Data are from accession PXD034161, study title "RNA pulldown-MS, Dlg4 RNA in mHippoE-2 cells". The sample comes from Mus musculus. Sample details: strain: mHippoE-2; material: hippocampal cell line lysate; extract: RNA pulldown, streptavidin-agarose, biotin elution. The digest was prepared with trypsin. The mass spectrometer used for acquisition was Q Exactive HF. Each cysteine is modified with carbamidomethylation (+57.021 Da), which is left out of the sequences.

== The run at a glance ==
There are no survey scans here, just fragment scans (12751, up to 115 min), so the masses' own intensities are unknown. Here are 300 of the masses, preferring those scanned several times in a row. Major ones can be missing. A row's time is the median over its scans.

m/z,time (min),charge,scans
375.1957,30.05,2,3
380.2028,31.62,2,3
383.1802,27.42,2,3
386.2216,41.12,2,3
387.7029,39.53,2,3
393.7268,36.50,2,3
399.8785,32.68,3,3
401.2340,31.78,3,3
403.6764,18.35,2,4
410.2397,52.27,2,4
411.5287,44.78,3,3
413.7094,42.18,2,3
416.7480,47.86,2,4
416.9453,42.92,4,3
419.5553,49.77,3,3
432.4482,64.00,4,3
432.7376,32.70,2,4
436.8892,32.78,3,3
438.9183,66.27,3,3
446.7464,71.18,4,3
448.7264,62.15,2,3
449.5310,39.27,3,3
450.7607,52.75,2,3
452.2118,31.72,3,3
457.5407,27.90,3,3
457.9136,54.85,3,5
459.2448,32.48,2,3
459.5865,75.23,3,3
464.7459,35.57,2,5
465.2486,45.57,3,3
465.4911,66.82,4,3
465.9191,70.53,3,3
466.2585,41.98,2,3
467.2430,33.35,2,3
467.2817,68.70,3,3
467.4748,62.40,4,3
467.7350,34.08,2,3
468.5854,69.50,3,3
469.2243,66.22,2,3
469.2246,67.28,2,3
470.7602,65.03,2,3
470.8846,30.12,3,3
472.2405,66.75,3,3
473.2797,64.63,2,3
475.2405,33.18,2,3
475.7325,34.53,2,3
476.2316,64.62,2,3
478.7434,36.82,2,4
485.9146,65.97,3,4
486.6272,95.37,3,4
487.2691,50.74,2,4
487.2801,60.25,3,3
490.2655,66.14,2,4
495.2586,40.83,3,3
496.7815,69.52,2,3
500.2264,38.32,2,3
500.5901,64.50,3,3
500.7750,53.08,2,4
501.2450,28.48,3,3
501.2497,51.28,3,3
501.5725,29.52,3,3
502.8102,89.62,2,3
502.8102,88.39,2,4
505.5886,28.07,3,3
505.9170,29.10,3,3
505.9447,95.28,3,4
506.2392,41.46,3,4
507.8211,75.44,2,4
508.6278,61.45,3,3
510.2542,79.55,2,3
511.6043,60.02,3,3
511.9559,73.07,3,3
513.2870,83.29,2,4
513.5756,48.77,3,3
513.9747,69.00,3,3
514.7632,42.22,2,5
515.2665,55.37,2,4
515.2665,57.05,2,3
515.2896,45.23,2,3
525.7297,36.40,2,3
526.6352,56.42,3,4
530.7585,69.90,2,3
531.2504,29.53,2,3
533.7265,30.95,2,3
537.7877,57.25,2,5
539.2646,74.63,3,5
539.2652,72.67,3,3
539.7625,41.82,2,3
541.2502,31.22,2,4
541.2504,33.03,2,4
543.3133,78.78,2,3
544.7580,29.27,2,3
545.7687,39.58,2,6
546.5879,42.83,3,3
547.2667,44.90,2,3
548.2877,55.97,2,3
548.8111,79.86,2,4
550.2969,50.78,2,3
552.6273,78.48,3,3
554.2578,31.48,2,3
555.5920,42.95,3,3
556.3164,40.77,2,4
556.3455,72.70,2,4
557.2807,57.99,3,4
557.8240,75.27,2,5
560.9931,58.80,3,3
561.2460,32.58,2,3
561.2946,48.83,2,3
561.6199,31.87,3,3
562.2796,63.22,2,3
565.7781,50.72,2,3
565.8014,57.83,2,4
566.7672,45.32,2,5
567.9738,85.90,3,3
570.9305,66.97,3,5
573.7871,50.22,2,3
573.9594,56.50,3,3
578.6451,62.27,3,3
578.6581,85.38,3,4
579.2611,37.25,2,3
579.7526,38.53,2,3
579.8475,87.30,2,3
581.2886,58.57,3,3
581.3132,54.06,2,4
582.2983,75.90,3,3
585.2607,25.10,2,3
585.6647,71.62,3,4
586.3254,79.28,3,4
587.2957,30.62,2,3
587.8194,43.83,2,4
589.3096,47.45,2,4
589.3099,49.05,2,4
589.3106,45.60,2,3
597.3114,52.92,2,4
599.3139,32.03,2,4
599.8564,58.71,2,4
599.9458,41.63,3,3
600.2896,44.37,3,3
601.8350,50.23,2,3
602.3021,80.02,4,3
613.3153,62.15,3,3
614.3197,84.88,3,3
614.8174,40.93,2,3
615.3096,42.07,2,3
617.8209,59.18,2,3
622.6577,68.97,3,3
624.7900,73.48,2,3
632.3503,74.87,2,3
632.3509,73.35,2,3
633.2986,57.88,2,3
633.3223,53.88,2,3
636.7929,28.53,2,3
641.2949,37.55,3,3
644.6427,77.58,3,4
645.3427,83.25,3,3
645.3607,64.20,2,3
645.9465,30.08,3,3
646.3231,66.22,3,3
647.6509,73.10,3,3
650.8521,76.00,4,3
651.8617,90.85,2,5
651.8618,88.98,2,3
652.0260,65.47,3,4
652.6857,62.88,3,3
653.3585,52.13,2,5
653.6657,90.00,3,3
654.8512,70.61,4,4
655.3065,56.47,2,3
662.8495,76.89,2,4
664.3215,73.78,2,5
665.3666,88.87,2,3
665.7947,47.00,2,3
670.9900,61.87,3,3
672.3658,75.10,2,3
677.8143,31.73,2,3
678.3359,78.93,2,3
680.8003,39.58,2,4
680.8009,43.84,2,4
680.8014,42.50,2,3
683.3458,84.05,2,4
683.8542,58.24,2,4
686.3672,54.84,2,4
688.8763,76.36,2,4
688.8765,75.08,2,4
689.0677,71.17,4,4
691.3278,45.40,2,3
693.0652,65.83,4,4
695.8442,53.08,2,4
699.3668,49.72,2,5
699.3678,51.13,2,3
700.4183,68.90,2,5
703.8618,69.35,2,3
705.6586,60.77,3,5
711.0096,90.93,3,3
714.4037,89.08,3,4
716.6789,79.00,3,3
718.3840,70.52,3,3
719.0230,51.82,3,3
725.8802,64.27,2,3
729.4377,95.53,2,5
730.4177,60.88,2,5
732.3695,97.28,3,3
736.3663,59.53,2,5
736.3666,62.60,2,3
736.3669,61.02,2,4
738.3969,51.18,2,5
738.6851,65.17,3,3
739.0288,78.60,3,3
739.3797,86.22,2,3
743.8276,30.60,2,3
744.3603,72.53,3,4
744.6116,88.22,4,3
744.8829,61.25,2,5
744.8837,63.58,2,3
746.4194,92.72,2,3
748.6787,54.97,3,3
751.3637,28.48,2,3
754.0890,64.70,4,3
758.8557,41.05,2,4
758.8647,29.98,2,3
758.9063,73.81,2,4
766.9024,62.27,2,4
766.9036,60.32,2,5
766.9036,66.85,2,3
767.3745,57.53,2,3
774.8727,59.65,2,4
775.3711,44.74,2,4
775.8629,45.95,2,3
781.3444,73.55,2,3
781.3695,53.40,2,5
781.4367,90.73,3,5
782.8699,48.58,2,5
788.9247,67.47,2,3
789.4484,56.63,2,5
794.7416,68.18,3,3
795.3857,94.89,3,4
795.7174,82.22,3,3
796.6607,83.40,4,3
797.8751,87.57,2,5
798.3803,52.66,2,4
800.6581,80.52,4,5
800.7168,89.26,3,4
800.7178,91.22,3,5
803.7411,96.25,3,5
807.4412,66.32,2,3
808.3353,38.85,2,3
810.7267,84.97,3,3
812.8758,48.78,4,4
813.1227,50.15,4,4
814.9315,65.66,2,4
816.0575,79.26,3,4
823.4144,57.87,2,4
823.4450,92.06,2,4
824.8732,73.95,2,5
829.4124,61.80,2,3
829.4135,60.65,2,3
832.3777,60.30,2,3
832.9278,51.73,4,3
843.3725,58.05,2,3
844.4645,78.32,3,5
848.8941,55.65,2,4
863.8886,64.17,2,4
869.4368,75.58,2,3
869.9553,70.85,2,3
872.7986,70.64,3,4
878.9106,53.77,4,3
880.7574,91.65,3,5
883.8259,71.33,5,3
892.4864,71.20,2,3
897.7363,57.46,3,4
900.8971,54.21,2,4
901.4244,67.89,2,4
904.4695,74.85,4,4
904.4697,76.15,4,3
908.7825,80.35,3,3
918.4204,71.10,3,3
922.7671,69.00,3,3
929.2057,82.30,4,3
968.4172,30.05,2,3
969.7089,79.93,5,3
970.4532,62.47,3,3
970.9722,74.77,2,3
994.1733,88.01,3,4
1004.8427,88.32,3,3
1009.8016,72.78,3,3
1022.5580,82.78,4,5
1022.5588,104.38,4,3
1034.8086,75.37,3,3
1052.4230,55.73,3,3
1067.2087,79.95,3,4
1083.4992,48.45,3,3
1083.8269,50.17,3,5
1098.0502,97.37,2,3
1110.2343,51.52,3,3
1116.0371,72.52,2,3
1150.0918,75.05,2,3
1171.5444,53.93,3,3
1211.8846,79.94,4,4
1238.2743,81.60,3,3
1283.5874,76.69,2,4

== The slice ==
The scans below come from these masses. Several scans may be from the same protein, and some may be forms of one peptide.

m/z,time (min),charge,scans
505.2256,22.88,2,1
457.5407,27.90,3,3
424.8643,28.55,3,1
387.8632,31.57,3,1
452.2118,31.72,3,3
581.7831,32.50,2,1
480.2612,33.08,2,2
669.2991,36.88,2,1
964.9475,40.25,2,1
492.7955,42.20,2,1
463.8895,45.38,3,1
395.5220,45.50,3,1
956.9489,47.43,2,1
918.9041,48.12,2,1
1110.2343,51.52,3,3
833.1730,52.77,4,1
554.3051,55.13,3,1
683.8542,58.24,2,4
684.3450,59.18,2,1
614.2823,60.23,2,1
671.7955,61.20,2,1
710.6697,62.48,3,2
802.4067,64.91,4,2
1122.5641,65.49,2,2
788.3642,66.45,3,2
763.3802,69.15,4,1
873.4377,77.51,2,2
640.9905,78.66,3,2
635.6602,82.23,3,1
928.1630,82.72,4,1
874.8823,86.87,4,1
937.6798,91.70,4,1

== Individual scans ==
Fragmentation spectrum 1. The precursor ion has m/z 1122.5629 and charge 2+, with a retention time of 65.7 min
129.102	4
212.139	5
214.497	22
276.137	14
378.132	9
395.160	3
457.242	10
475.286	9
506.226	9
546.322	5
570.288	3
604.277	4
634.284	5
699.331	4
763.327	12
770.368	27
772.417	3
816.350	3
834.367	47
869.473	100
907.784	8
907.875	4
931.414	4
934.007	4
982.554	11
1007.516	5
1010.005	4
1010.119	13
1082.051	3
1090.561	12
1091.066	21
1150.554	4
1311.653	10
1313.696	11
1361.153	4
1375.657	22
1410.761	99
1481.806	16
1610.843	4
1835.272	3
Candidate: TEM[Oxidation]KQEAPPSFLPPEASQLK
Certainty: 99%
Source protein: Heterogeneous nuclear ribonucleoprotein U-like protein 1 (Hnrnpul1, Q8VDM6)
Ions assigned: 869.473 -> y8; 1410.761 -> y13; 834.367 -> b7; 770.368 -> b7-CH4SO; 1375.657 -> b12; 1091.066 -> parent-CH4SO++ 13C; 1481.806 -> y14; 276.137 -> internal-M[Oxidation]K; 763.327 -> b6; 1090.561 -> parent-CH4SO++; 1313.696 -> y12; 982.554 -> y9; 457.242 -> internal-KQEA; 1311.653 -> b12-CH4SO; 506.226 -> b4; 475.286 -> y4; 378.132 -> b3; 546.322 -> y5; 1007.516 -> y18++; 634.284 -> b5; 129.102 -> y1-H2O; 699.331 -> b6-CH4SO; 1610.843 -> y15; 931.414 -> b8; 934.007 -> y17++; 816.350 -> b7-H2O; 772.417 -> y7; 570.288 -> b5-CH4SO

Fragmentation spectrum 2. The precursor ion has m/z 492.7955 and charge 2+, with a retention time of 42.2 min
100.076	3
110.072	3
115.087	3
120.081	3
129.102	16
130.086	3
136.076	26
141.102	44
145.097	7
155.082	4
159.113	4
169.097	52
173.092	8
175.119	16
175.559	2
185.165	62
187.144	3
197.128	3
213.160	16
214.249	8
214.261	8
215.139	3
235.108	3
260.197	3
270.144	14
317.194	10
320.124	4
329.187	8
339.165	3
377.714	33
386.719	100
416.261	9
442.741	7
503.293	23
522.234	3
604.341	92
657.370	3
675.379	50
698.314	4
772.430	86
Candidate: LVPATSVAAR
Certainty: 99%
Source protein: Family with sequence similarity 98, member C (Fam98c, E9PYD1)
Ions assigned: 386.719 -> y8++; 604.341 -> y6; 772.430 -> y8; 185.165 -> a2; 169.097 -> internal-PA; 675.379 -> y7; 141.102 -> internal-PA-CO; 377.714 -> y8-H2O++; 503.293 -> y5; 213.160 -> b2; 175.119 -> y1; 270.144 -> internal-PAT; 317.194 -> y3; 416.261 -> y4; 173.092 -> internal-AT; 329.187 -> y7-H2O++; 145.097 -> internal-AT-CO; 155.082 -> internal-AT-H2O; 657.370 -> y7-H2O; 197.128 -> internal-VP

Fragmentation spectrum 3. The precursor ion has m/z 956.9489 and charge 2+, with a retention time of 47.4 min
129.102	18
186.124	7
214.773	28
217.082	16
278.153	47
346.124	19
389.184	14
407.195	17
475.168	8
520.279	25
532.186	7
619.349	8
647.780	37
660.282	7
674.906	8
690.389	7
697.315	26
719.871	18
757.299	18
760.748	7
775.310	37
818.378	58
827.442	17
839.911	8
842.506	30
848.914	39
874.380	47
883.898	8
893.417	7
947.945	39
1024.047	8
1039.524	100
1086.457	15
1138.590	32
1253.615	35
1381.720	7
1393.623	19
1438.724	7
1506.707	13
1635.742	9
Candidate: TDEEGKDVPDHAVLEMK
Certainty: 99%
Source protein: Heterogeneous nuclear ribonucleoprotein U-like protein 1 (Hnrnpul1, Q8VDM6)
Ions assigned: 1039.524 -> y9; 818.378 -> b15++; 278.153 -> y2; 874.380 -> b8; 848.914 -> y15++; 947.945 -> parent-H2O++; 647.780 -> b12++; 775.310 -> b7; 1253.615 -> y11; 1138.590 -> y10; 697.315 -> b13++; 520.279 -> y4; 346.124 -> b3; 1393.623 -> b13; 757.299 -> b7-H2O; 129.102 -> y1-H2O; 719.871 -> y13++; 827.442 -> y7; 407.195 -> y3; 217.082 -> b2; 1086.457 -> b10; 389.184 -> y3-H2O; 1506.707 -> b14; 1635.742 -> b15; 475.168 -> b4; 619.349 -> y5; 839.911 -> y15-H2O++; 883.898 -> b16++; 186.124 -> internal-GK; 690.389 -> y6; 532.186 -> b5; 660.282 -> b6; 1438.724 -> y13; 1381.720 -> y12

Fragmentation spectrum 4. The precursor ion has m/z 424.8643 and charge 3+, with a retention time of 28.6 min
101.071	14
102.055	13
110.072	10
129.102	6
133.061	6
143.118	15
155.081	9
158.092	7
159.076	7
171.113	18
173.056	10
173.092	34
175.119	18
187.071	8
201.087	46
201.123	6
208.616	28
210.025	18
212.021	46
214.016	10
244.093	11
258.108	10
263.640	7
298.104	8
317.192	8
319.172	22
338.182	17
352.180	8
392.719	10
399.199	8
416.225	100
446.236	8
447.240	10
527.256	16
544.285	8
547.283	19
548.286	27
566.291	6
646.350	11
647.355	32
Candidate: VAEGEAGDQPGSR
Certainty: 90%
Source protein: Target of EGR1 protein 1 (Toe1, Q9D2E2)
Ions assigned: 416.225 -> y4; 208.616 -> y4++; 319.172 -> y3; 171.113 -> b2; 175.119 -> y1; 527.256 -> y5-NH3; 143.118 -> a2; 101.071 -> immonium Q; 102.055 -> immonium E; 244.093 -> internal-AGD; 258.108 -> internal-AEG; 399.199 -> y4-NH3; 544.285 -> y5; 263.640 -> y5-H2O++; 158.092 -> y1-NH3
Likely also present: AEVTEAAR, 2+, precursor 423.72. Ions: 201.087 -> b2; 317.192 -> y3; 446.236 -> y4; 547.283 -> y5; 646.350 -> y6

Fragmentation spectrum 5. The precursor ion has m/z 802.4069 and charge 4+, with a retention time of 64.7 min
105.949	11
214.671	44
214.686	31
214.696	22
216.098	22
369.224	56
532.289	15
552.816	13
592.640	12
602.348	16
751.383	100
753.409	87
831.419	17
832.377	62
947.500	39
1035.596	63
Candidate: RTSAETADVATSELLVNQASTNPVPGDGLHR
Certainty: 60%
Source protein: Target of EGR1 protein 1 (Toe1, Q9D2E2), if the peptide is right
Ions assigned: 751.383 -> y7; 832.377 -> b8; 947.500 -> y9; 831.419 -> y16++

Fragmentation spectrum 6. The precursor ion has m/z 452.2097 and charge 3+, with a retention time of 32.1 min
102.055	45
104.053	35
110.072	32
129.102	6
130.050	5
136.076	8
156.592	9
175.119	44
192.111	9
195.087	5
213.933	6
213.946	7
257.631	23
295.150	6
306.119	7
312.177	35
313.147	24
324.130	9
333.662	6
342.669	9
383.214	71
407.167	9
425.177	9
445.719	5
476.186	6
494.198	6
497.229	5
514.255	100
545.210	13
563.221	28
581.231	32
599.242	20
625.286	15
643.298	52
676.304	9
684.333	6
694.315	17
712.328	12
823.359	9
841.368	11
Candidate: EGHTSSLEMAHR
Certainty: 99%
Source protein: Target of EGR1 protein 1 (Toe1, Q9D2E2)
Ions assigned: 514.255 -> y4; 383.214 -> y3; 643.298 -> y5; 102.055 -> a1; 175.119 -> y1; 312.177 -> y2; 104.053 -> immonium M; 581.231 -> b6-H2O; 110.072 -> immonium H; 313.147 -> y5-H2O++; 257.631 -> y4++; 599.242 -> b6; 694.315 -> b7-H2O; 625.286 -> y5-H2O; 712.328 -> b7; 841.368 -> b8; 192.111 -> y3++; 823.359 -> b8-H2O; 156.592 -> y2++; 324.130 -> b3; 407.167 -> b4-H2O; 425.177 -> b4; 306.119 -> b3-H2O; 494.198 -> b5-H2O; 684.333 -> a7; 295.150 -> y2-NH3; 497.229 -> y4-NH3; 195.087 -> internal-GH

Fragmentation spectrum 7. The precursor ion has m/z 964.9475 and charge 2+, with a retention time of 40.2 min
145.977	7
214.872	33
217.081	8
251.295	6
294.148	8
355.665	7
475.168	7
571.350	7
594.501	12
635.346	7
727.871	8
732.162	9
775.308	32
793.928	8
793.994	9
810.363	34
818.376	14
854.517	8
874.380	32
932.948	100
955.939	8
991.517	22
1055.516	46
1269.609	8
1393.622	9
Against scan 3, the neutral mass is about 16.00 Da heavier. The peaks in common include scan 3's b2, b4, b7, b8, b13 and b15++. Moved by the same mass, divided by the ion's charge: that scan's y2 to 294.148, y5 to 635.346, y9 to 1055.516, y11 to 1269.609, y13++ to 727.871.
Candidate: TDEEGKDVPDHAVLEM[Oxidation]K
Certainty: 99%
Source protein: Heterogeneous nuclear ribonucleoprotein U-like protein 1 (Hnrnpul1, Q8VDM6)
Ions assigned: 932.948 -> parent-CH4SO++; 1055.516 -> y9; 874.380 -> b8; 775.308 -> b7; 991.517 -> y9-CH4SO; 818.376 -> b15++; 1393.622 -> b13; 727.871 -> y13++; 955.939 -> parent-H2O++; 294.148 -> y2; 1269.609 -> y11; 217.081 -> b2; 635.346 -> y5; 475.168 -> b4

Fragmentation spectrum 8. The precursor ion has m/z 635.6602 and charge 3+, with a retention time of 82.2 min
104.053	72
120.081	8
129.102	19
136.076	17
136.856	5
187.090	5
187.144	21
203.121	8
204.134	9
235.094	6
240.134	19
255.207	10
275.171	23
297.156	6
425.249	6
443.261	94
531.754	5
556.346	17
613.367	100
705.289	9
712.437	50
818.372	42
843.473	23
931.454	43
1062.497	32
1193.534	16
Candidate: SKAECEILMMVGLPAAGK
Certainty: 99%
Source protein: Heterogeneous nuclear ribonucleoprotein U-like protein 1 (Hnrnpul1, Q8VDM6)
Ions assigned: 613.367 -> y7; 443.261 -> y5; 104.053 -> immonium M; 712.437 -> y8; 931.454 -> b8; 818.372 -> b7; 1062.497 -> b9; 843.473 -> y9; 275.171 -> y3; 129.102 -> y1-H2O; 240.134 -> internal-PAA; 556.346 -> y6; 1193.534 -> b10; 705.289 -> b6; 204.134 -> y2; 297.156 -> internal-PAAG; 531.754 -> b9++

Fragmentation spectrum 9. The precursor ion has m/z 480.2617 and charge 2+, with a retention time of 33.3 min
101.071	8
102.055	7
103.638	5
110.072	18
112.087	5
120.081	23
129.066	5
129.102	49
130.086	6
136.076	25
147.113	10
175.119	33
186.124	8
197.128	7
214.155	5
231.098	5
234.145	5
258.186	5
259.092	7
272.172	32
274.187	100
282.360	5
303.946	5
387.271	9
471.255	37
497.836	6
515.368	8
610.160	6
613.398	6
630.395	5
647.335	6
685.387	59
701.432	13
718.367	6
Candidate: EEADKLVR
Certainty: 99%
Source protein: Heterogeneous nuclear ribonucleoprotein U-like protein 1 (Hnrnpul1, Q8VDM6)
Ions assigned: 274.187 -> y2; 471.255 -> parent-H2O++; 175.119 -> y1; 701.432 -> y6; 387.271 -> y3; 515.368 -> y4; 102.055 -> a1; 259.092 -> b2; 231.098 -> a2; 630.395 -> y5; 258.186 -> y4++; 112.087 -> immonium R-NH3

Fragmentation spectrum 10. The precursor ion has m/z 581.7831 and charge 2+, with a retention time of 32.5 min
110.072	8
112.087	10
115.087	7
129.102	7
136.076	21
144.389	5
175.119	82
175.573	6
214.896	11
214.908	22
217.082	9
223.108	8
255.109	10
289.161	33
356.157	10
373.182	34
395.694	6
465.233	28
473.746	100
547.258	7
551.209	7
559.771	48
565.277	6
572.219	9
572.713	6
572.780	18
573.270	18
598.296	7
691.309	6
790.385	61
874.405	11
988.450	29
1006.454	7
Candidate: TDRPQFQ[Deamidated]NR
Certainty: 95%
Source protein: Heterogeneous nuclear ribonucleoprotein U-like protein 1 (Hnrnpul1, Q8VDM6)
Ions assigned: 473.746 -> y7++; 175.119 -> y1; 790.385 -> y6; 373.182 -> b3; 289.161 -> y2; 988.450 -> b8; 465.233 -> y7-NH3++; 573.270 -> parent-NH3++; 572.780 -> parent-H2O++; 874.405 -> b7; 112.087 -> immonium R-NH3; 356.157 -> b3-NH3; 217.082 -> b2; 598.296 -> b5; 547.258 -> y4-H2O; 565.277 -> y4; 395.694 -> y6++

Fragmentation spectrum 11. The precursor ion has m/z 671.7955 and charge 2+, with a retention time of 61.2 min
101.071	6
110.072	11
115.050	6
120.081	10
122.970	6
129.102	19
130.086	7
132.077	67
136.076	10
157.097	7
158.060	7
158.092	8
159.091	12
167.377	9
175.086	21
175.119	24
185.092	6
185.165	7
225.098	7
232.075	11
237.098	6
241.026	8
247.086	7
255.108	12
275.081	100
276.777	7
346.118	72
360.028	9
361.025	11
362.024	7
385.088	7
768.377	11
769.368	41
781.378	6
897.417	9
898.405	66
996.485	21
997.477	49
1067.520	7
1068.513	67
Candidate: NCAVEFN[Deamidated]FGQR
Certainty: 50%
Runners-up: NCAVEFNFGQ[Deamidated]R, 40%
Positional isomers that this scan does not fully resolve.
Source protein: Heterogeneous nuclear ribonucleoprotein U-like protein 1 (Hnrnpul1, Q8VDM6)
Ions assigned (best match): 275.081 -> b2; 346.118 -> b3; 1068.513 -> y9; 898.405 -> y7; 997.477 -> y8; 769.368 -> y6; 175.119 -> y1; 232.075 -> internal-CA; 120.081 -> immonium F; 158.092 -> y1-NH3; 247.086 -> a2; 101.071 -> immonium Q

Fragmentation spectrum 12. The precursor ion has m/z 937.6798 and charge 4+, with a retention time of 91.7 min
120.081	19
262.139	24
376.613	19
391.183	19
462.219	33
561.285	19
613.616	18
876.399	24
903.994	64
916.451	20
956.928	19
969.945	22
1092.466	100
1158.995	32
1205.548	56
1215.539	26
Candidate: FSAYGWCPLGPQCPQSHDIDLIIDTDEAVAEDK
Certainty: 90%
Source protein: Target of EGR1 protein 1 (Toe1, Q9D2E2)
Ions assigned: 1092.466 -> y10; 1205.548 -> y11; 462.219 -> y4; 1158.995 -> b20++; 1215.539 -> b21++; 262.139 -> y2; 876.399 -> y8; 391.183 -> y3; 120.081 -> immonium F; 561.285 -> y5

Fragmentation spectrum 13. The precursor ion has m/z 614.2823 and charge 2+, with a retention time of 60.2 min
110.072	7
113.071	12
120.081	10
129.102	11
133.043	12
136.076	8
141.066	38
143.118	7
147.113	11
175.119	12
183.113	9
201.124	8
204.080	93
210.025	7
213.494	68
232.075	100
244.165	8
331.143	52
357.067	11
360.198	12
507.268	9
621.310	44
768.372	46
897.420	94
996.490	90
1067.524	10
Candidate: CAVEFNFGQR
Certainty: 99%
Source protein: Heterogeneous nuclear ribonucleoprotein U-like protein 1 (Hnrnpul1, Q8VDM6)
Ions assigned: 232.075 -> b2; 897.420 -> y7; 204.080 -> a2; 996.490 -> y8; 331.143 -> b3; 768.372 -> y6; 621.310 -> y5; 175.119 -> y1; 133.043 -> a1; 360.198 -> y3; 120.081 -> immonium F; 1067.524 -> y9; 507.268 -> y4

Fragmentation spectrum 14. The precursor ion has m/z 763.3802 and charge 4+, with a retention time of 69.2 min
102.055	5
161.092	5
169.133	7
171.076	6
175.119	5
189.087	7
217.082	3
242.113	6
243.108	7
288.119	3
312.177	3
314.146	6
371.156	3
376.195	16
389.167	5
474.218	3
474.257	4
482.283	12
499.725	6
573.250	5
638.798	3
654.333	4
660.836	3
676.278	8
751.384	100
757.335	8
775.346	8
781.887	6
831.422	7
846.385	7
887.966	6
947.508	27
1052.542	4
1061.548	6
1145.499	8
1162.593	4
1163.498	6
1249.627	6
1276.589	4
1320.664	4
Candidate: TSAETADVATSELLVNQASTNPVPGDGLHR
Certainty: 99%
Source protein: Target of EGR1 protein 1 (Toe1, Q9D2E2)
Ions assigned: 751.384 -> y7; 947.508 -> y9; 376.195 -> y7++; 482.283 -> y4; 676.278 -> b7; 775.346 -> b8; 757.335 -> b8-H2O; 1145.499 -> b12-H2O; 243.108 -> internal-NQ; 846.385 -> b9; 189.087 -> b2; 831.422 -> y16++; 781.887 -> y15++; 1249.627 -> y12; 1061.548 -> y10; 242.113 -> b3-H2O; 171.076 -> b2-H2O; 1163.498 -> b12; 887.966 -> y17++; 314.146 -> internal-NQA; 175.119 -> y1; 389.167 -> b4; 161.092 -> a2; 102.055 -> immonium E; 1162.593 -> y11; 654.333 -> y6; 1276.589 -> b13; 474.257 -> y9++; 1052.542 -> y20++; 1320.664 -> y13; 660.836 -> y13++; 371.156 -> b4-H2O; 217.082 -> internal-SE; 288.119 -> internal-SAE; 312.177 -> y2

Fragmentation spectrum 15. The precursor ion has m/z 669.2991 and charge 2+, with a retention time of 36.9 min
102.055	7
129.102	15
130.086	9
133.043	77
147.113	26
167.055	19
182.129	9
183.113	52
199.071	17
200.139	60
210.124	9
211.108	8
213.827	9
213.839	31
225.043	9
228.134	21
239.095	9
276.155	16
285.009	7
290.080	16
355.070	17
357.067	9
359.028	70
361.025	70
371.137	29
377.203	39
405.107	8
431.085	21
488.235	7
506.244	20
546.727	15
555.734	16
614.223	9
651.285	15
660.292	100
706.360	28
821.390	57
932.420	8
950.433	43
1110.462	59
Candidate: QVCEDSLETEK
Certainty: 99%
Source protein: Target of EGR1 protein 1 (Toe1, Q9D2E2)
Ions assigned: 660.292 -> parent-H2O++; 133.043 -> immonium C(cam); 200.139 -> a2; 1110.462 -> y9; 821.390 -> y7; 950.433 -> y8; 377.203 -> y3; 371.137 -> b3-NH3; 706.360 -> y6; 147.113 -> y1; 228.134 -> b2; 506.244 -> y4; 290.080 -> internal-CE; 276.155 -> y2; 555.734 -> y9++; 546.727 -> y9-H2O++; 129.102 -> y1-H2O; 614.223 -> b5-H2O; 130.086 -> y1-NH3; 210.124 -> b2-H2O; 405.107 -> internal-CED; 932.420 -> y8-H2O; 211.108 -> b2-NH3; 102.055 -> immonium E; 488.235 -> y4-H2O

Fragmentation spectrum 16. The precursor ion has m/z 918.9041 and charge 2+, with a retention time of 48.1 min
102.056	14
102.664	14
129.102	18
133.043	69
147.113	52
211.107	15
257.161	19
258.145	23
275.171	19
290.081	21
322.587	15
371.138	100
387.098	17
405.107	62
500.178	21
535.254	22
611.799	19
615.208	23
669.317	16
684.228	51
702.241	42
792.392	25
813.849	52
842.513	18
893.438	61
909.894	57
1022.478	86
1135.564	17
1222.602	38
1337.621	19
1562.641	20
Candidate: [Gln->pyro-Glu]-QVCEDSLETEKMEQK
Certainty: 99%
Source protein: Target of EGR1 protein 1 (Toe1, Q9D2E2)
Ions assigned: 371.138 -> b3; 1022.478 -> y8; 133.043 -> immonium C(cam); 405.107 -> internal-CED; 893.438 -> y7; 909.894 -> parent-H2O++; 813.849 -> y13++; 147.113 -> y1; 684.228 -> b6-H2O; 702.241 -> b6; 1222.602 -> y10; 792.392 -> y6; 615.208 -> b5; 258.145 -> y2-NH3; 535.254 -> y4; 290.081 -> internal-CE; 500.178 -> b4; 1562.641 -> b13; 257.161 -> y2-H2O; 611.799 -> y10++; 1337.621 -> y11; 275.171 -> y2; 129.102 -> y1-H2O; 387.098 -> internal-CED-H2O; 1135.564 -> y9; 669.317 -> y11++; 211.107 -> b2; 102.056 -> immonium E

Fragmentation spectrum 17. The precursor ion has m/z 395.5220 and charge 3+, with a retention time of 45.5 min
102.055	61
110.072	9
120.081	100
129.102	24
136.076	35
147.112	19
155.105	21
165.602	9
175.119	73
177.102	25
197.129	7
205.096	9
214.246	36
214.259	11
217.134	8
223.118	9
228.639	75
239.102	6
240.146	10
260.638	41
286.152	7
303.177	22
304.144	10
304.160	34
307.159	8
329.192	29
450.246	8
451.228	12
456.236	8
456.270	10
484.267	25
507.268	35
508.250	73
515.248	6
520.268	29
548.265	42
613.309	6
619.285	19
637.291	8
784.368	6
Candidate: M[Oxidation]RPFEGFQ[Deamidated]R
Certainty: 90%
Source protein: Heterogeneous nuclear ribonucleoprotein U-like protein 1 (Hnrnpul1, Q8VDM6)
Ions assigned: 120.081 -> immonium F; 508.250 -> y4; 175.119 -> y1; 102.055 -> immonium E; 548.265 -> b4; 304.160 -> y2; 520.268 -> a4; 484.267 -> b4-CH4SO; 619.285 -> y5-H2O; 451.228 -> y3; 304.144 -> b2; 240.146 -> b2-CH4SO; 637.291 -> y5; 286.152 -> y2-H2O; 784.368 -> y6; 613.309 -> b5-CH4SO

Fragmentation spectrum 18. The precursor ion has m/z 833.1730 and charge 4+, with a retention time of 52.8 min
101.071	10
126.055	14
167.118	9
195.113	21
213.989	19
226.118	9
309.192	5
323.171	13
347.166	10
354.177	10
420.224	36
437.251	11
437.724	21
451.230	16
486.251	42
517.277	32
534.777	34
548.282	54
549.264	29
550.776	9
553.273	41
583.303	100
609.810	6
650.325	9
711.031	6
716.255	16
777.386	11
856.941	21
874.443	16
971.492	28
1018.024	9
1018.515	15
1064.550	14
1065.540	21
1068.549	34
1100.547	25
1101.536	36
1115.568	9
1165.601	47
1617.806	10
Candidate: APQQQPPPQQPPPPQ[Deamidated]PPPQQPPPPPSYSPAR
Certainty: 75%
Source protein: Heterogeneous nuclear ribonucleoprotein U-like protein 1 (Hnrnpul1, Q8VDM6), if the peptide is right
Ions assigned: 583.303 -> y11++; 548.282 -> internal-PPPQQ; 1165.601 -> y11; 486.251 -> y9++; 553.273 -> b5; 420.224 -> internal-QPPP; 1068.549 -> y10; 534.777 -> y10++; 971.492 -> y9; 1100.547 -> b10; 856.941 -> y16++; 195.113 -> internal-PP; 437.724 -> y8++; 874.443 -> y8; 451.230 -> internal-QQPP; 1018.515 -> y19++; 323.171 -> internal-QPP; 777.386 -> y7; 1617.806 -> b15; 101.071 -> immonium Q; 354.177 -> internal-PQQ; 167.118 -> internal-PP-CO; 226.118 -> internal-PQ; 1115.568 -> y21++; 650.325 -> b6

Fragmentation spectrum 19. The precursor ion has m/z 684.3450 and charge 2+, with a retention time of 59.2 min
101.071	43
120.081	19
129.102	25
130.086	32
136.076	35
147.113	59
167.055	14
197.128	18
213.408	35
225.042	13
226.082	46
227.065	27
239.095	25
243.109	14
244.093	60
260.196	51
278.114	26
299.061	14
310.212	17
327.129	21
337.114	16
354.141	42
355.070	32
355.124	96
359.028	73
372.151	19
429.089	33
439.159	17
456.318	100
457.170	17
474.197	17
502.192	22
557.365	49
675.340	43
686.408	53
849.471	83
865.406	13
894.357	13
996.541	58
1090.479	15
Candidate: QN[Deamidated]QFYETPVIK
Certainty: 90%
Runners-up: Q[Deamidated]NQFYETPVIK, 5%
Positional isomers that this scan does not fully resolve.
Source protein: Heterogeneous nuclear ribonucleoprotein U-like protein 1 (Hnrnpul1, Q8VDM6)
Ions assigned (best match): 456.318 -> y4; 355.124 -> b3-NH3; 849.471 -> y7; 244.093 -> b2; 147.113 -> y1; 996.541 -> y8; 686.408 -> y6; 260.196 -> y2; 557.365 -> y5; 226.082 -> b2-H2O; 675.340 -> parent-H2O++; 101.071 -> a1; 354.141 -> b3-H2O; 136.076 -> immonium Y; 130.086 -> y1-NH3; 227.065 -> b2-NH3; 129.102 -> y1-H2O; 502.192 -> b4-NH3; 372.151 -> b3; 120.081 -> immonium F; 197.128 -> internal-PV; 310.212 -> internal-PVI; 1090.479 -> b9-H2O; 894.357 -> b7-H2O

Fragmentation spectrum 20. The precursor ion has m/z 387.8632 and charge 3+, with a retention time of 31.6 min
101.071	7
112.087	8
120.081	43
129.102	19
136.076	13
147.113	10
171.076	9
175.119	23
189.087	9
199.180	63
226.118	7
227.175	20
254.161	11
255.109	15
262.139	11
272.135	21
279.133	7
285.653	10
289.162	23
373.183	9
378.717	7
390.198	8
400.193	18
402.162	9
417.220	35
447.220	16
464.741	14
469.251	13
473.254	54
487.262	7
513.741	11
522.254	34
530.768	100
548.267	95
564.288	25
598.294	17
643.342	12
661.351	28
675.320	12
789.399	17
Against scan 10, this peptide measures about 0.98 Da lighter. Shared peaks include that scan's b3, b5, y1 and y2. Shifted by that mass, divided by the ion's charge: that scan's y4 to 564.288, y6 to 789.399, y7++ to 473.254.
Candidate: TDRPQFQNR
Certainty: 99%
Source protein: Heterogeneous nuclear ribonucleoprotein U-like protein 1 (Hnrnpul1, Q8VDM6)
Ions assigned: 530.768 -> y8++; 473.254 -> y7++; 120.081 -> immonium F; 417.220 -> y3; 522.254 -> y8-NH3++; 564.288 -> y4; 175.119 -> y1; 289.162 -> y2; 272.135 -> y2-NH3; 400.193 -> y3-NH3; 598.294 -> b5; 789.399 -> y6; 464.741 -> y7-NH3++; 675.320 -> y5-NH3; 254.161 -> internal-RP; 189.087 -> a2; 373.183 -> b3; 112.087 -> immonium R-NH3; 101.071 -> immonium Q; 226.118 -> internal-PQ

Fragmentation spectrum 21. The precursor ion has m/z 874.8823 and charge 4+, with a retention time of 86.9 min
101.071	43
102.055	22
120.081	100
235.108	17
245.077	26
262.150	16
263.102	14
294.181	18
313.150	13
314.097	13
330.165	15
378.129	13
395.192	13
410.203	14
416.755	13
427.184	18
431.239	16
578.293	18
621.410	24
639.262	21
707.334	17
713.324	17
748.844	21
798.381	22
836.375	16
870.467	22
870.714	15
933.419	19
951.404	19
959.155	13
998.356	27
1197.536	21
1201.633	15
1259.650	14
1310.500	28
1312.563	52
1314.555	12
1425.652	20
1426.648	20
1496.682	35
Candidate: SPQPPAEEDEDDFDDTLVAIDTYNCDLHFK
Certainty: 98%
Source protein: Heterogeneous nuclear ribonucleoprotein U-like protein 1 (Hnrnpul1, Q8VDM6)
Ions assigned: 120.081 -> immonium F; 1312.563 -> y10; 101.071 -> immonium Q; 1496.682 -> y12; 1310.500 -> b12; 245.077 -> internal-ED; 102.055 -> immonium E; 798.381 -> y13++; 639.262 -> internal-PPAEED; 1197.536 -> y9; 748.844 -> y12++; 1426.648 -> y11 13C; 1425.652 -> y11; 951.404 -> b9; 933.419 -> y7; 578.293 -> b6; 427.184 -> internal-PAEE; 294.181 -> y2; 235.108 -> internal-DF-CO; 707.334 -> b7; 713.324 -> y11++; 836.375 -> b8; 431.239 -> y3; 330.165 -> internal-DTL; 410.203 -> b4; 263.102 -> internal-DF; 378.129 -> internal-DDF; 395.192 -> internal-PPAE; 313.150 -> b3

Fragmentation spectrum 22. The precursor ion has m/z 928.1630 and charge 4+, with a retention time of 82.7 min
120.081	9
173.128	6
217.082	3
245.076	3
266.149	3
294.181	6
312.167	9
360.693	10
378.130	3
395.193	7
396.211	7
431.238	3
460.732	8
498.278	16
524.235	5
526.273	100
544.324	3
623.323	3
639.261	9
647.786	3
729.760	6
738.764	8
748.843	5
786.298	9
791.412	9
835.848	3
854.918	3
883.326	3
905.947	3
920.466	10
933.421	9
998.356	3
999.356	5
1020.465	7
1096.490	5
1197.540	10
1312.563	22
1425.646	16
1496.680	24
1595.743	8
Compared with scan 21, the neutral mass is about 213.12 Da heavier. The peaks in common include that scan's y2, y3, y7, y9, y10, y11, y12 and y12++. Shifted by that mass: scan 21's b3 to 526.273 (b5 here), b4 to 623.323 (b6 here), b6 to 791.412 (b8 here), b7 to 920.466 (b9 here).
Candidate: GRSPQPPAEEDEDDFDDTLVAIDTYNCDLHFK
Certainty: 99%
Source protein: Heterogeneous nuclear ribonucleoprotein U-like protein 1 (Hnrnpul1, Q8VDM6)
Ions assigned: 526.273 -> b5; 1496.680 -> y12; 1312.563 -> y10; 1425.646 -> y11; 498.278 -> a5; 360.693 -> b7++; 1197.540 -> y9; 920.466 -> b9; 312.167 -> b6++; 120.081 -> immonium F; 791.412 -> b8; 933.421 -> y7; 639.261 -> internal-PPAEED; 1595.743 -> y13; 460.732 -> b9++; 396.211 -> b8++; 1020.465 -> y17++; 395.193 -> internal-PPAE; 294.181 -> y2; 524.235 -> internal-PPAEE; 748.843 -> y12++; 1096.490 -> y8; 623.323 -> b6; 431.238 -> y3; 378.130 -> internal-DDF; 544.324 -> y4; 835.848 -> b15++; 217.082 -> internal-DT; 266.149 -> internal-PPA; 647.786 -> y10-H2O++; 245.076 -> internal-ED; 854.918 -> y14++

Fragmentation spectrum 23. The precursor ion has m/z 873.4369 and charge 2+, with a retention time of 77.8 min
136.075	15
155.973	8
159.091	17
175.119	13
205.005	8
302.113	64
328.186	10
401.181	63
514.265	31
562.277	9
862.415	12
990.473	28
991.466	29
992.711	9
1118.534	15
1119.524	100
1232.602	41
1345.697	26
Candidate: WDVLIQQ[Deamidated]ATQCLNR
Certainty: 55%
Runners-up: WDVLIQ[Deamidated]QATQCLNR, 40%
Positional isomers that this scan does not fully resolve.
Source protein: Heterogeneous nuclear ribonucleoprotein U-like protein 1 (Hnrnpul1, Q8VDM6)
Ions assigned (best match): 1119.524 -> y9; 302.113 -> b2; 401.181 -> b3; 1232.602 -> y10; 514.265 -> b4; 991.466 -> y8; 1345.697 -> y11; 159.091 -> immonium W; 175.119 -> y1; 862.415 -> y7; 328.186 -> internal-DVL; 562.277 -> y4

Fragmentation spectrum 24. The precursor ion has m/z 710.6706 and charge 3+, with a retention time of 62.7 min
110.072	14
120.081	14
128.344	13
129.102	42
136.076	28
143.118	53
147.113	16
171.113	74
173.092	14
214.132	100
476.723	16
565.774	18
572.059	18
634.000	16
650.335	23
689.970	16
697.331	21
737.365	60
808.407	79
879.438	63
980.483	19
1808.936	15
Candidate: none found

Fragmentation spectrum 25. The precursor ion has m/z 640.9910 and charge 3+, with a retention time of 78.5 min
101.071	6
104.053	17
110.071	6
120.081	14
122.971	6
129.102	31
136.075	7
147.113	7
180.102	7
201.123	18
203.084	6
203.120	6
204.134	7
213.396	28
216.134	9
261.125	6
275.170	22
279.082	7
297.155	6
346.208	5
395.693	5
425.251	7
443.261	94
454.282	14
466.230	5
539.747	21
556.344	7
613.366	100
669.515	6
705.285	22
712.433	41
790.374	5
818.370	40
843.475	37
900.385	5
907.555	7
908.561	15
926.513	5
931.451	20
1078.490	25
Against scan 8, this peptide measures about 15.99 Da heavier. Recurring here: scan 8's b8, y2, y3, y5, y6, y7, y8 and y9. Shifted by that mass, divided by the ion's charge: that scan's b9 to 1078.490, b9++ to 539.747.
Candidate: SKAECEILM[Oxidation]MVGLPAAGK
Certainty: 99%
Source protein: Heterogeneous nuclear ribonucleoprotein U-like protein 1 (Hnrnpul1, Q8VDM6)
Ions assigned: 613.366 -> y7; 443.261 -> y5; 712.433 -> y8; 818.370 -> b7; 843.475 -> y9; 129.102 -> y1-H2O; 1078.490 -> b9; 705.285 -> b6; 275.170 -> y3; 539.747 -> b9++; 931.451 -> b8; 104.053 -> immonium M; 216.134 -> b2; 147.113 -> y1; 204.134 -> y2; 556.344 -> y6; 279.082 -> internal-M[Oxidation]M; 261.125 -> internal-LM[Oxidation]; 297.155 -> internal-PAAG; 790.374 -> a7; 346.208 -> y4; 466.230 -> b8++; 926.513 -> y10-CH4SO

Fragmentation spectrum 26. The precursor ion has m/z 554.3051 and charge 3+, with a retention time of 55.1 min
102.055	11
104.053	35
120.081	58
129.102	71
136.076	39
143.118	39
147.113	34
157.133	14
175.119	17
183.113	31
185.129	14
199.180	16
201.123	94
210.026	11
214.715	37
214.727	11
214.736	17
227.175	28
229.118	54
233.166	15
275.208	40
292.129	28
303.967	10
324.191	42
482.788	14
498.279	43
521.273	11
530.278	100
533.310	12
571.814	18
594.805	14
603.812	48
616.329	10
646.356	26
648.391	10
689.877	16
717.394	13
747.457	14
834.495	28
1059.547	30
Candidate: EVLLFPAM[Oxidation]KPEDKK
Certainty: 99%
Source protein: Lysine--tRNA ligase (Kars1, Q99MN1)
Ions assigned: 530.278 -> y9++; 201.123 -> a2; 129.102 -> y1-H2O; 120.081 -> immonium F; 229.118 -> b2; 603.812 -> y10++; 498.279 -> y9-CH4SO++; 324.191 -> b3-H2O; 275.208 -> y2; 104.053 -> immonium M; 147.113 -> y1; 1059.547 -> y9; 227.175 -> internal-LL; 571.814 -> b10++; 199.180 -> internal-LL-CO; 594.805 -> y10-H2O++; 102.055 -> a1; 521.273 -> y9-H2O++; 616.329 -> y5

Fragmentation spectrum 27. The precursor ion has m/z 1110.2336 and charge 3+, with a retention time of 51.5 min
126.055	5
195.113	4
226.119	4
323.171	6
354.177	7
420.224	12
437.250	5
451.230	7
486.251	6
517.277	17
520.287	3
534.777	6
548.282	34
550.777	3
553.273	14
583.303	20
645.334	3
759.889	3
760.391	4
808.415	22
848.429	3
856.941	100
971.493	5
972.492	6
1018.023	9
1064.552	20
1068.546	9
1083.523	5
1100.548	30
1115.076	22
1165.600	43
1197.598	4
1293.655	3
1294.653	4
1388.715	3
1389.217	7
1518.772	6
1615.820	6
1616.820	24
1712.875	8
Candidate: APQQQPPPQQPPPPQPPPQQPPPPPSYSPAR
Certainty: 90%
Source protein: Heterogeneous nuclear ribonucleoprotein U-like protein 1 (Hnrnpul1, Q8VDM6)
Ions assigned: 856.941 -> y16++; 1165.600 -> y11; 548.282 -> internal-PPPQQ; 1100.548 -> b10; 1616.820 -> b15; 808.415 -> y15++; 1115.076 -> y21++; 583.303 -> y11++; 517.277 -> internal-PPPPQ; 553.273 -> b5; 420.224 -> internal-QPPP; 1018.023 -> y19++; 1068.546 -> y10; 1712.875 -> y16; 354.177 -> internal-PQQ; 1389.217 -> y26++ 13C; 451.230 -> internal-QQPP; 1518.772 -> y14; 1615.820 -> y15; 486.251 -> y9++; 972.492 -> b9; 323.171 -> internal-QPP; 534.777 -> y10++; 971.493 -> y9; 1083.523 -> b10-NH3; 226.119 -> internal-PQ; 195.113 -> internal-PP; 1197.598 -> b11; 1294.653 -> b12; 760.391 -> y14++ 13C; 848.429 -> y16-NH3++; 1293.655 -> y12; 1388.715 -> y26++; 759.889 -> y14++; 645.334 -> internal-PPPQQP

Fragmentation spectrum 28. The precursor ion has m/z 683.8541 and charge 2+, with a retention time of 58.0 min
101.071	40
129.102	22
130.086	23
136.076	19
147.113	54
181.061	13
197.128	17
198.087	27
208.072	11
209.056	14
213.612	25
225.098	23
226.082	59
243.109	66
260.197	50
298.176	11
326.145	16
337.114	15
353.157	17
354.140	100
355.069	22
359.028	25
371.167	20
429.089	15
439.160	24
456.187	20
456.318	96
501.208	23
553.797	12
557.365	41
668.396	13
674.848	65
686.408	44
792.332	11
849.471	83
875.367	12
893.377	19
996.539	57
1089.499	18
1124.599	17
Compared with scan 19, the neutral mass is about 0.98 Da lighter. The peaks in common include that scan's y1, y2, y4, y5, y6, y7 and y8. Moved by the same mass: scan 19's b2 to 243.109, b3 to 371.167.
Candidate: QNQFYETPVIK
Certainty: 99%
Source protein: Heterogeneous nuclear ribonucleoprotein U-like protein 1 (Hnrnpul1, Q8VDM6)
Ions assigned: 354.140 -> b3-NH3; 456.318 -> y4; 849.471 -> y7; 243.109 -> b2; 674.848 -> parent-H2O++; 226.082 -> b2-NH3; 996.539 -> y8; 147.113 -> y1; 260.197 -> y2; 686.408 -> y6; 557.365 -> y5; 101.071 -> a1; 225.098 -> b2-H2O; 501.208 -> b4-NH3; 130.086 -> y1-NH3; 129.102 -> y1-H2O; 371.167 -> b3; 136.076 -> immonium Y; 893.377 -> b7-H2O; 1089.499 -> b9-H2O; 353.157 -> b3-H2O; 1124.599 -> y9; 197.128 -> internal-PV; 668.396 -> y6-H2O; 553.797 -> y9-H2O++; 792.332 -> b6-H2O; 298.176 -> internal-TPV

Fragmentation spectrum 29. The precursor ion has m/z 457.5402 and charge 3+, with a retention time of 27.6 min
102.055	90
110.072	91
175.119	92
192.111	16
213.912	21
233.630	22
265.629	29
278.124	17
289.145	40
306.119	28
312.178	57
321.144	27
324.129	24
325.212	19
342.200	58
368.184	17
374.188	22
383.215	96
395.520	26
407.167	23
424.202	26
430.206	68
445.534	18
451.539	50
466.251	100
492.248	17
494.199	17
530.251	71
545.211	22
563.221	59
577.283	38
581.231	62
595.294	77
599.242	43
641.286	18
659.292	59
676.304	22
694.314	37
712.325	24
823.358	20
Relative to scan 6, this peptide measures about 15.99 Da heavier. Recurring here: that scan's b3, b6, b7, y1, y2, y3 and y3++. Moved by the same mass, divided by the ion's charge: that scan's y4 to 530.251, y4++ to 265.629, y5 to 659.292.
Candidate: EGHTSSLEM[Oxidation]AHR
Certainty: 99%
Source protein: Target of EGR1 protein 1 (Toe1, Q9D2E2)
Ions assigned: 466.251 -> y4-CH4SO; 383.215 -> y3; 175.119 -> y1; 110.072 -> immonium H; 102.055 -> a1; 595.294 -> y5-CH4SO; 530.251 -> y4; 430.206 -> y7++; 581.231 -> b6-H2O; 659.292 -> y5; 312.178 -> y2; 451.539 -> parent-H2O+++; 599.242 -> b6; 694.314 -> b7-H2O; 265.629 -> y4++; 306.119 -> b3-H2O; 321.144 -> y5-H2O++; 395.520 -> y10+++; 712.325 -> b7; 324.129 -> b3; 407.167 -> b4-H2O; 233.630 -> y4-CH4SO++; 823.358 -> b8-H2O; 641.286 -> y5-H2O; 494.199 -> b5-H2O; 192.111 -> y3++

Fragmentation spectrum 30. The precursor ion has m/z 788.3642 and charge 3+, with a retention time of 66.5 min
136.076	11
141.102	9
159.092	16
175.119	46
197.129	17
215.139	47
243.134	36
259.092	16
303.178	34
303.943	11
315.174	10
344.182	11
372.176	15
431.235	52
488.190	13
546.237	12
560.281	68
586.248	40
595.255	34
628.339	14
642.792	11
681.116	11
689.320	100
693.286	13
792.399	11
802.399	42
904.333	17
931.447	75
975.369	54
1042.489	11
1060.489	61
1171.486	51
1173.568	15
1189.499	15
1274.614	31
Candidate: no reliable match

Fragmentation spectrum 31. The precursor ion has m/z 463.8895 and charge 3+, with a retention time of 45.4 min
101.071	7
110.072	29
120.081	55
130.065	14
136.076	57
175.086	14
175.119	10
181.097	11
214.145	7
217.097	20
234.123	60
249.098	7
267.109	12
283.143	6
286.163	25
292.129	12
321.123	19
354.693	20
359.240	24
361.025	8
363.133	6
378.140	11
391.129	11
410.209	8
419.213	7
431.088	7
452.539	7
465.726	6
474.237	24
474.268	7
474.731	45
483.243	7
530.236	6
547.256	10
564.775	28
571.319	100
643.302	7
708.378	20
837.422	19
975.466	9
Candidate: NFYQEHPDLAR
Certainty: 99%
Source protein: Probable ATP-dependent RNA helicase DDX5 (Ddx5, Q61656)
Ions assigned: 571.319 -> y5; 234.123 -> a2; 136.076 -> immonium Y; 120.081 -> immonium F; 474.731 -> y8-NH3++; 110.072 -> immonium H; 564.775 -> y9++; 286.163 -> y5++; 474.237 -> y8-H2O++; 359.240 -> y3; 354.693 -> y6++; 708.378 -> y6; 837.422 -> y7; 267.109 -> internal-EH; 292.129 -> internal-YQ; 175.119 -> y1; 410.209 -> y7-H2O++; 419.213 -> y7++; 249.098 -> internal-EH-H2O; 483.243 -> y8++; 101.071 -> immonium Q; 474.268 -> y4

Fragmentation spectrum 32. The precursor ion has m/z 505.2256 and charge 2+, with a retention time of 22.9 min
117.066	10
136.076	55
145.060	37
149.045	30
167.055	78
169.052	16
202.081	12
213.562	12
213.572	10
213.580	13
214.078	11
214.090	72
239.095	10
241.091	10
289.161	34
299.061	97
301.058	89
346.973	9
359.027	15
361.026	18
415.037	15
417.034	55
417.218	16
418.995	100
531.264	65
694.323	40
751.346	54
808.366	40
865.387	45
Candidate: SGGGGYNQNR
Certainty: 99%
Source protein: Heterogeneous nuclear ribonucleoprotein U-like protein 1 (Hnrnpul1, Q8VDM6)
Ions assigned: 531.264 -> y4; 136.076 -> immonium Y; 751.346 -> y6; 865.387 -> y8; 808.366 -> y7; 694.323 -> y5; 145.060 -> b2; 289.161 -> y2; 417.218 -> y3; 202.081 -> b3; 241.091 -> b4-H2O; 117.066 -> a2

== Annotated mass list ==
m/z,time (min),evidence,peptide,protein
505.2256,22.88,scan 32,SGGGGYNQNR,Hnrnpul1
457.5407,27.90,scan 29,EGHTSSLEM[Oxidation]AHR,Toe1
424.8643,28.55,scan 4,VAEGEAGDQPGSR,Toe1
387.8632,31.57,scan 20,TDRPQFQNR,Hnrnpul1
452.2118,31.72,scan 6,EGHTSSLEMAHR,Toe1
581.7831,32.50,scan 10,TDRPQFQ[Deamidated]NR,Hnrnpul1
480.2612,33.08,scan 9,EEADKLVR,Hnrnpul1
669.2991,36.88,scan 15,QVCEDSLETEK,Toe1
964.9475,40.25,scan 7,TDEEGKDVPDHAVLEM[Oxidation]K,Hnrnpul1
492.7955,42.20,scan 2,LVPATSVAAR,Fam98c
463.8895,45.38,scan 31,NFYQEHPDLAR,Ddx5
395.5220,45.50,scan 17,M[Oxidation]RPFEGFQ[Deamidated]R,Hnrnpul1
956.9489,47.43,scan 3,TDEEGKDVPDHAVLEMK,Hnrnpul1
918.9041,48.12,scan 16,[Gln->pyro-Glu]-QVCEDSLETEKMEQK,Toe1
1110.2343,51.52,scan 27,APQQQPPPQQPPPPQPPPQQPPPPPSYSPAR,Hnrnpul1
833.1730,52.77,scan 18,APQQQPPPQQPPPPQ[Deamidated]PPPQQPPPPPSYSPAR (uncertain),"Hnrnpul1, if the peptide is right"
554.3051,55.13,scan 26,EVLLFPAM[Oxidation]KPEDKK,Kars1
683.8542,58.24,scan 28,QNQFYETPVIK,Hnrnpul1
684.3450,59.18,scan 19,QN[Deamidated]QFYETPVIK (site uncertain),Hnrnpul1
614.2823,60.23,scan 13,CAVEFNFGQR,Hnrnpul1
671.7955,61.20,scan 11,NCAVEFN[Deamidated]FGQR (site uncertain),Hnrnpul1
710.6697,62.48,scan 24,unknown,-
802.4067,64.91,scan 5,RTSAETADVATSELLVNQASTNPVPGDGLHR (uncertain),"Toe1, if the peptide is right"
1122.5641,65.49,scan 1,TEM[Oxidation]KQEAPPSFLPPEASQLK,Hnrnpul1
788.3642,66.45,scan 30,unknown,-
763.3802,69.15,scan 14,TSAETADVATSELLVNQASTNPVPGDGLHR,Toe1
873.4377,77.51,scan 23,WDVLIQQ[Deamidated]ATQCLNR (site uncertain),Hnrnpul1
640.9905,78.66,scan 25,SKAECEILM[Oxidation]MVGLPAAGK,Hnrnpul1
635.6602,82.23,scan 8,SKAECEILMMVGLPAAGK,Hnrnpul1
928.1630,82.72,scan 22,GRSPQPPAEEDEDDFDDTLVAIDTYNCDLHFK,Hnrnpul1
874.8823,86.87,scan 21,SPQPPAEEDEDDFDDTLVAIDTYNCDLHFK,Hnrnpul1
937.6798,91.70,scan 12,FSAYGWCPLGPQCPQSHDIDLIIDTDEAVAEDK,Toe1

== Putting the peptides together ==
- Scans 1, 3, 7, 8, 9, 10, 11, 13, 17, 19, 20, 21, 22, 23, 25, 27, 28 and 32: 14 peptides of Heterogeneous nuclear ribonucleoprotein U-like protein 1 (Hnrnpul1, Q8VDM6). These scans cover residues 107-117, 144-172, 193-224, 377-387, 418-435, 478-491, 519-527, 547-563, 586-593, 665-674 and 694-724 of its 859 residues. Scan 18 may belong here too.
- Scans 4, 6, 12, 14, 15, 16 and 29: 6 peptides of Target of EGR1 protein 1 (Toe1, Q9D2E2). These scans cover residues 304-336, 370-409 and 411-440 of its 511 residues. Scan 5 may belong here too.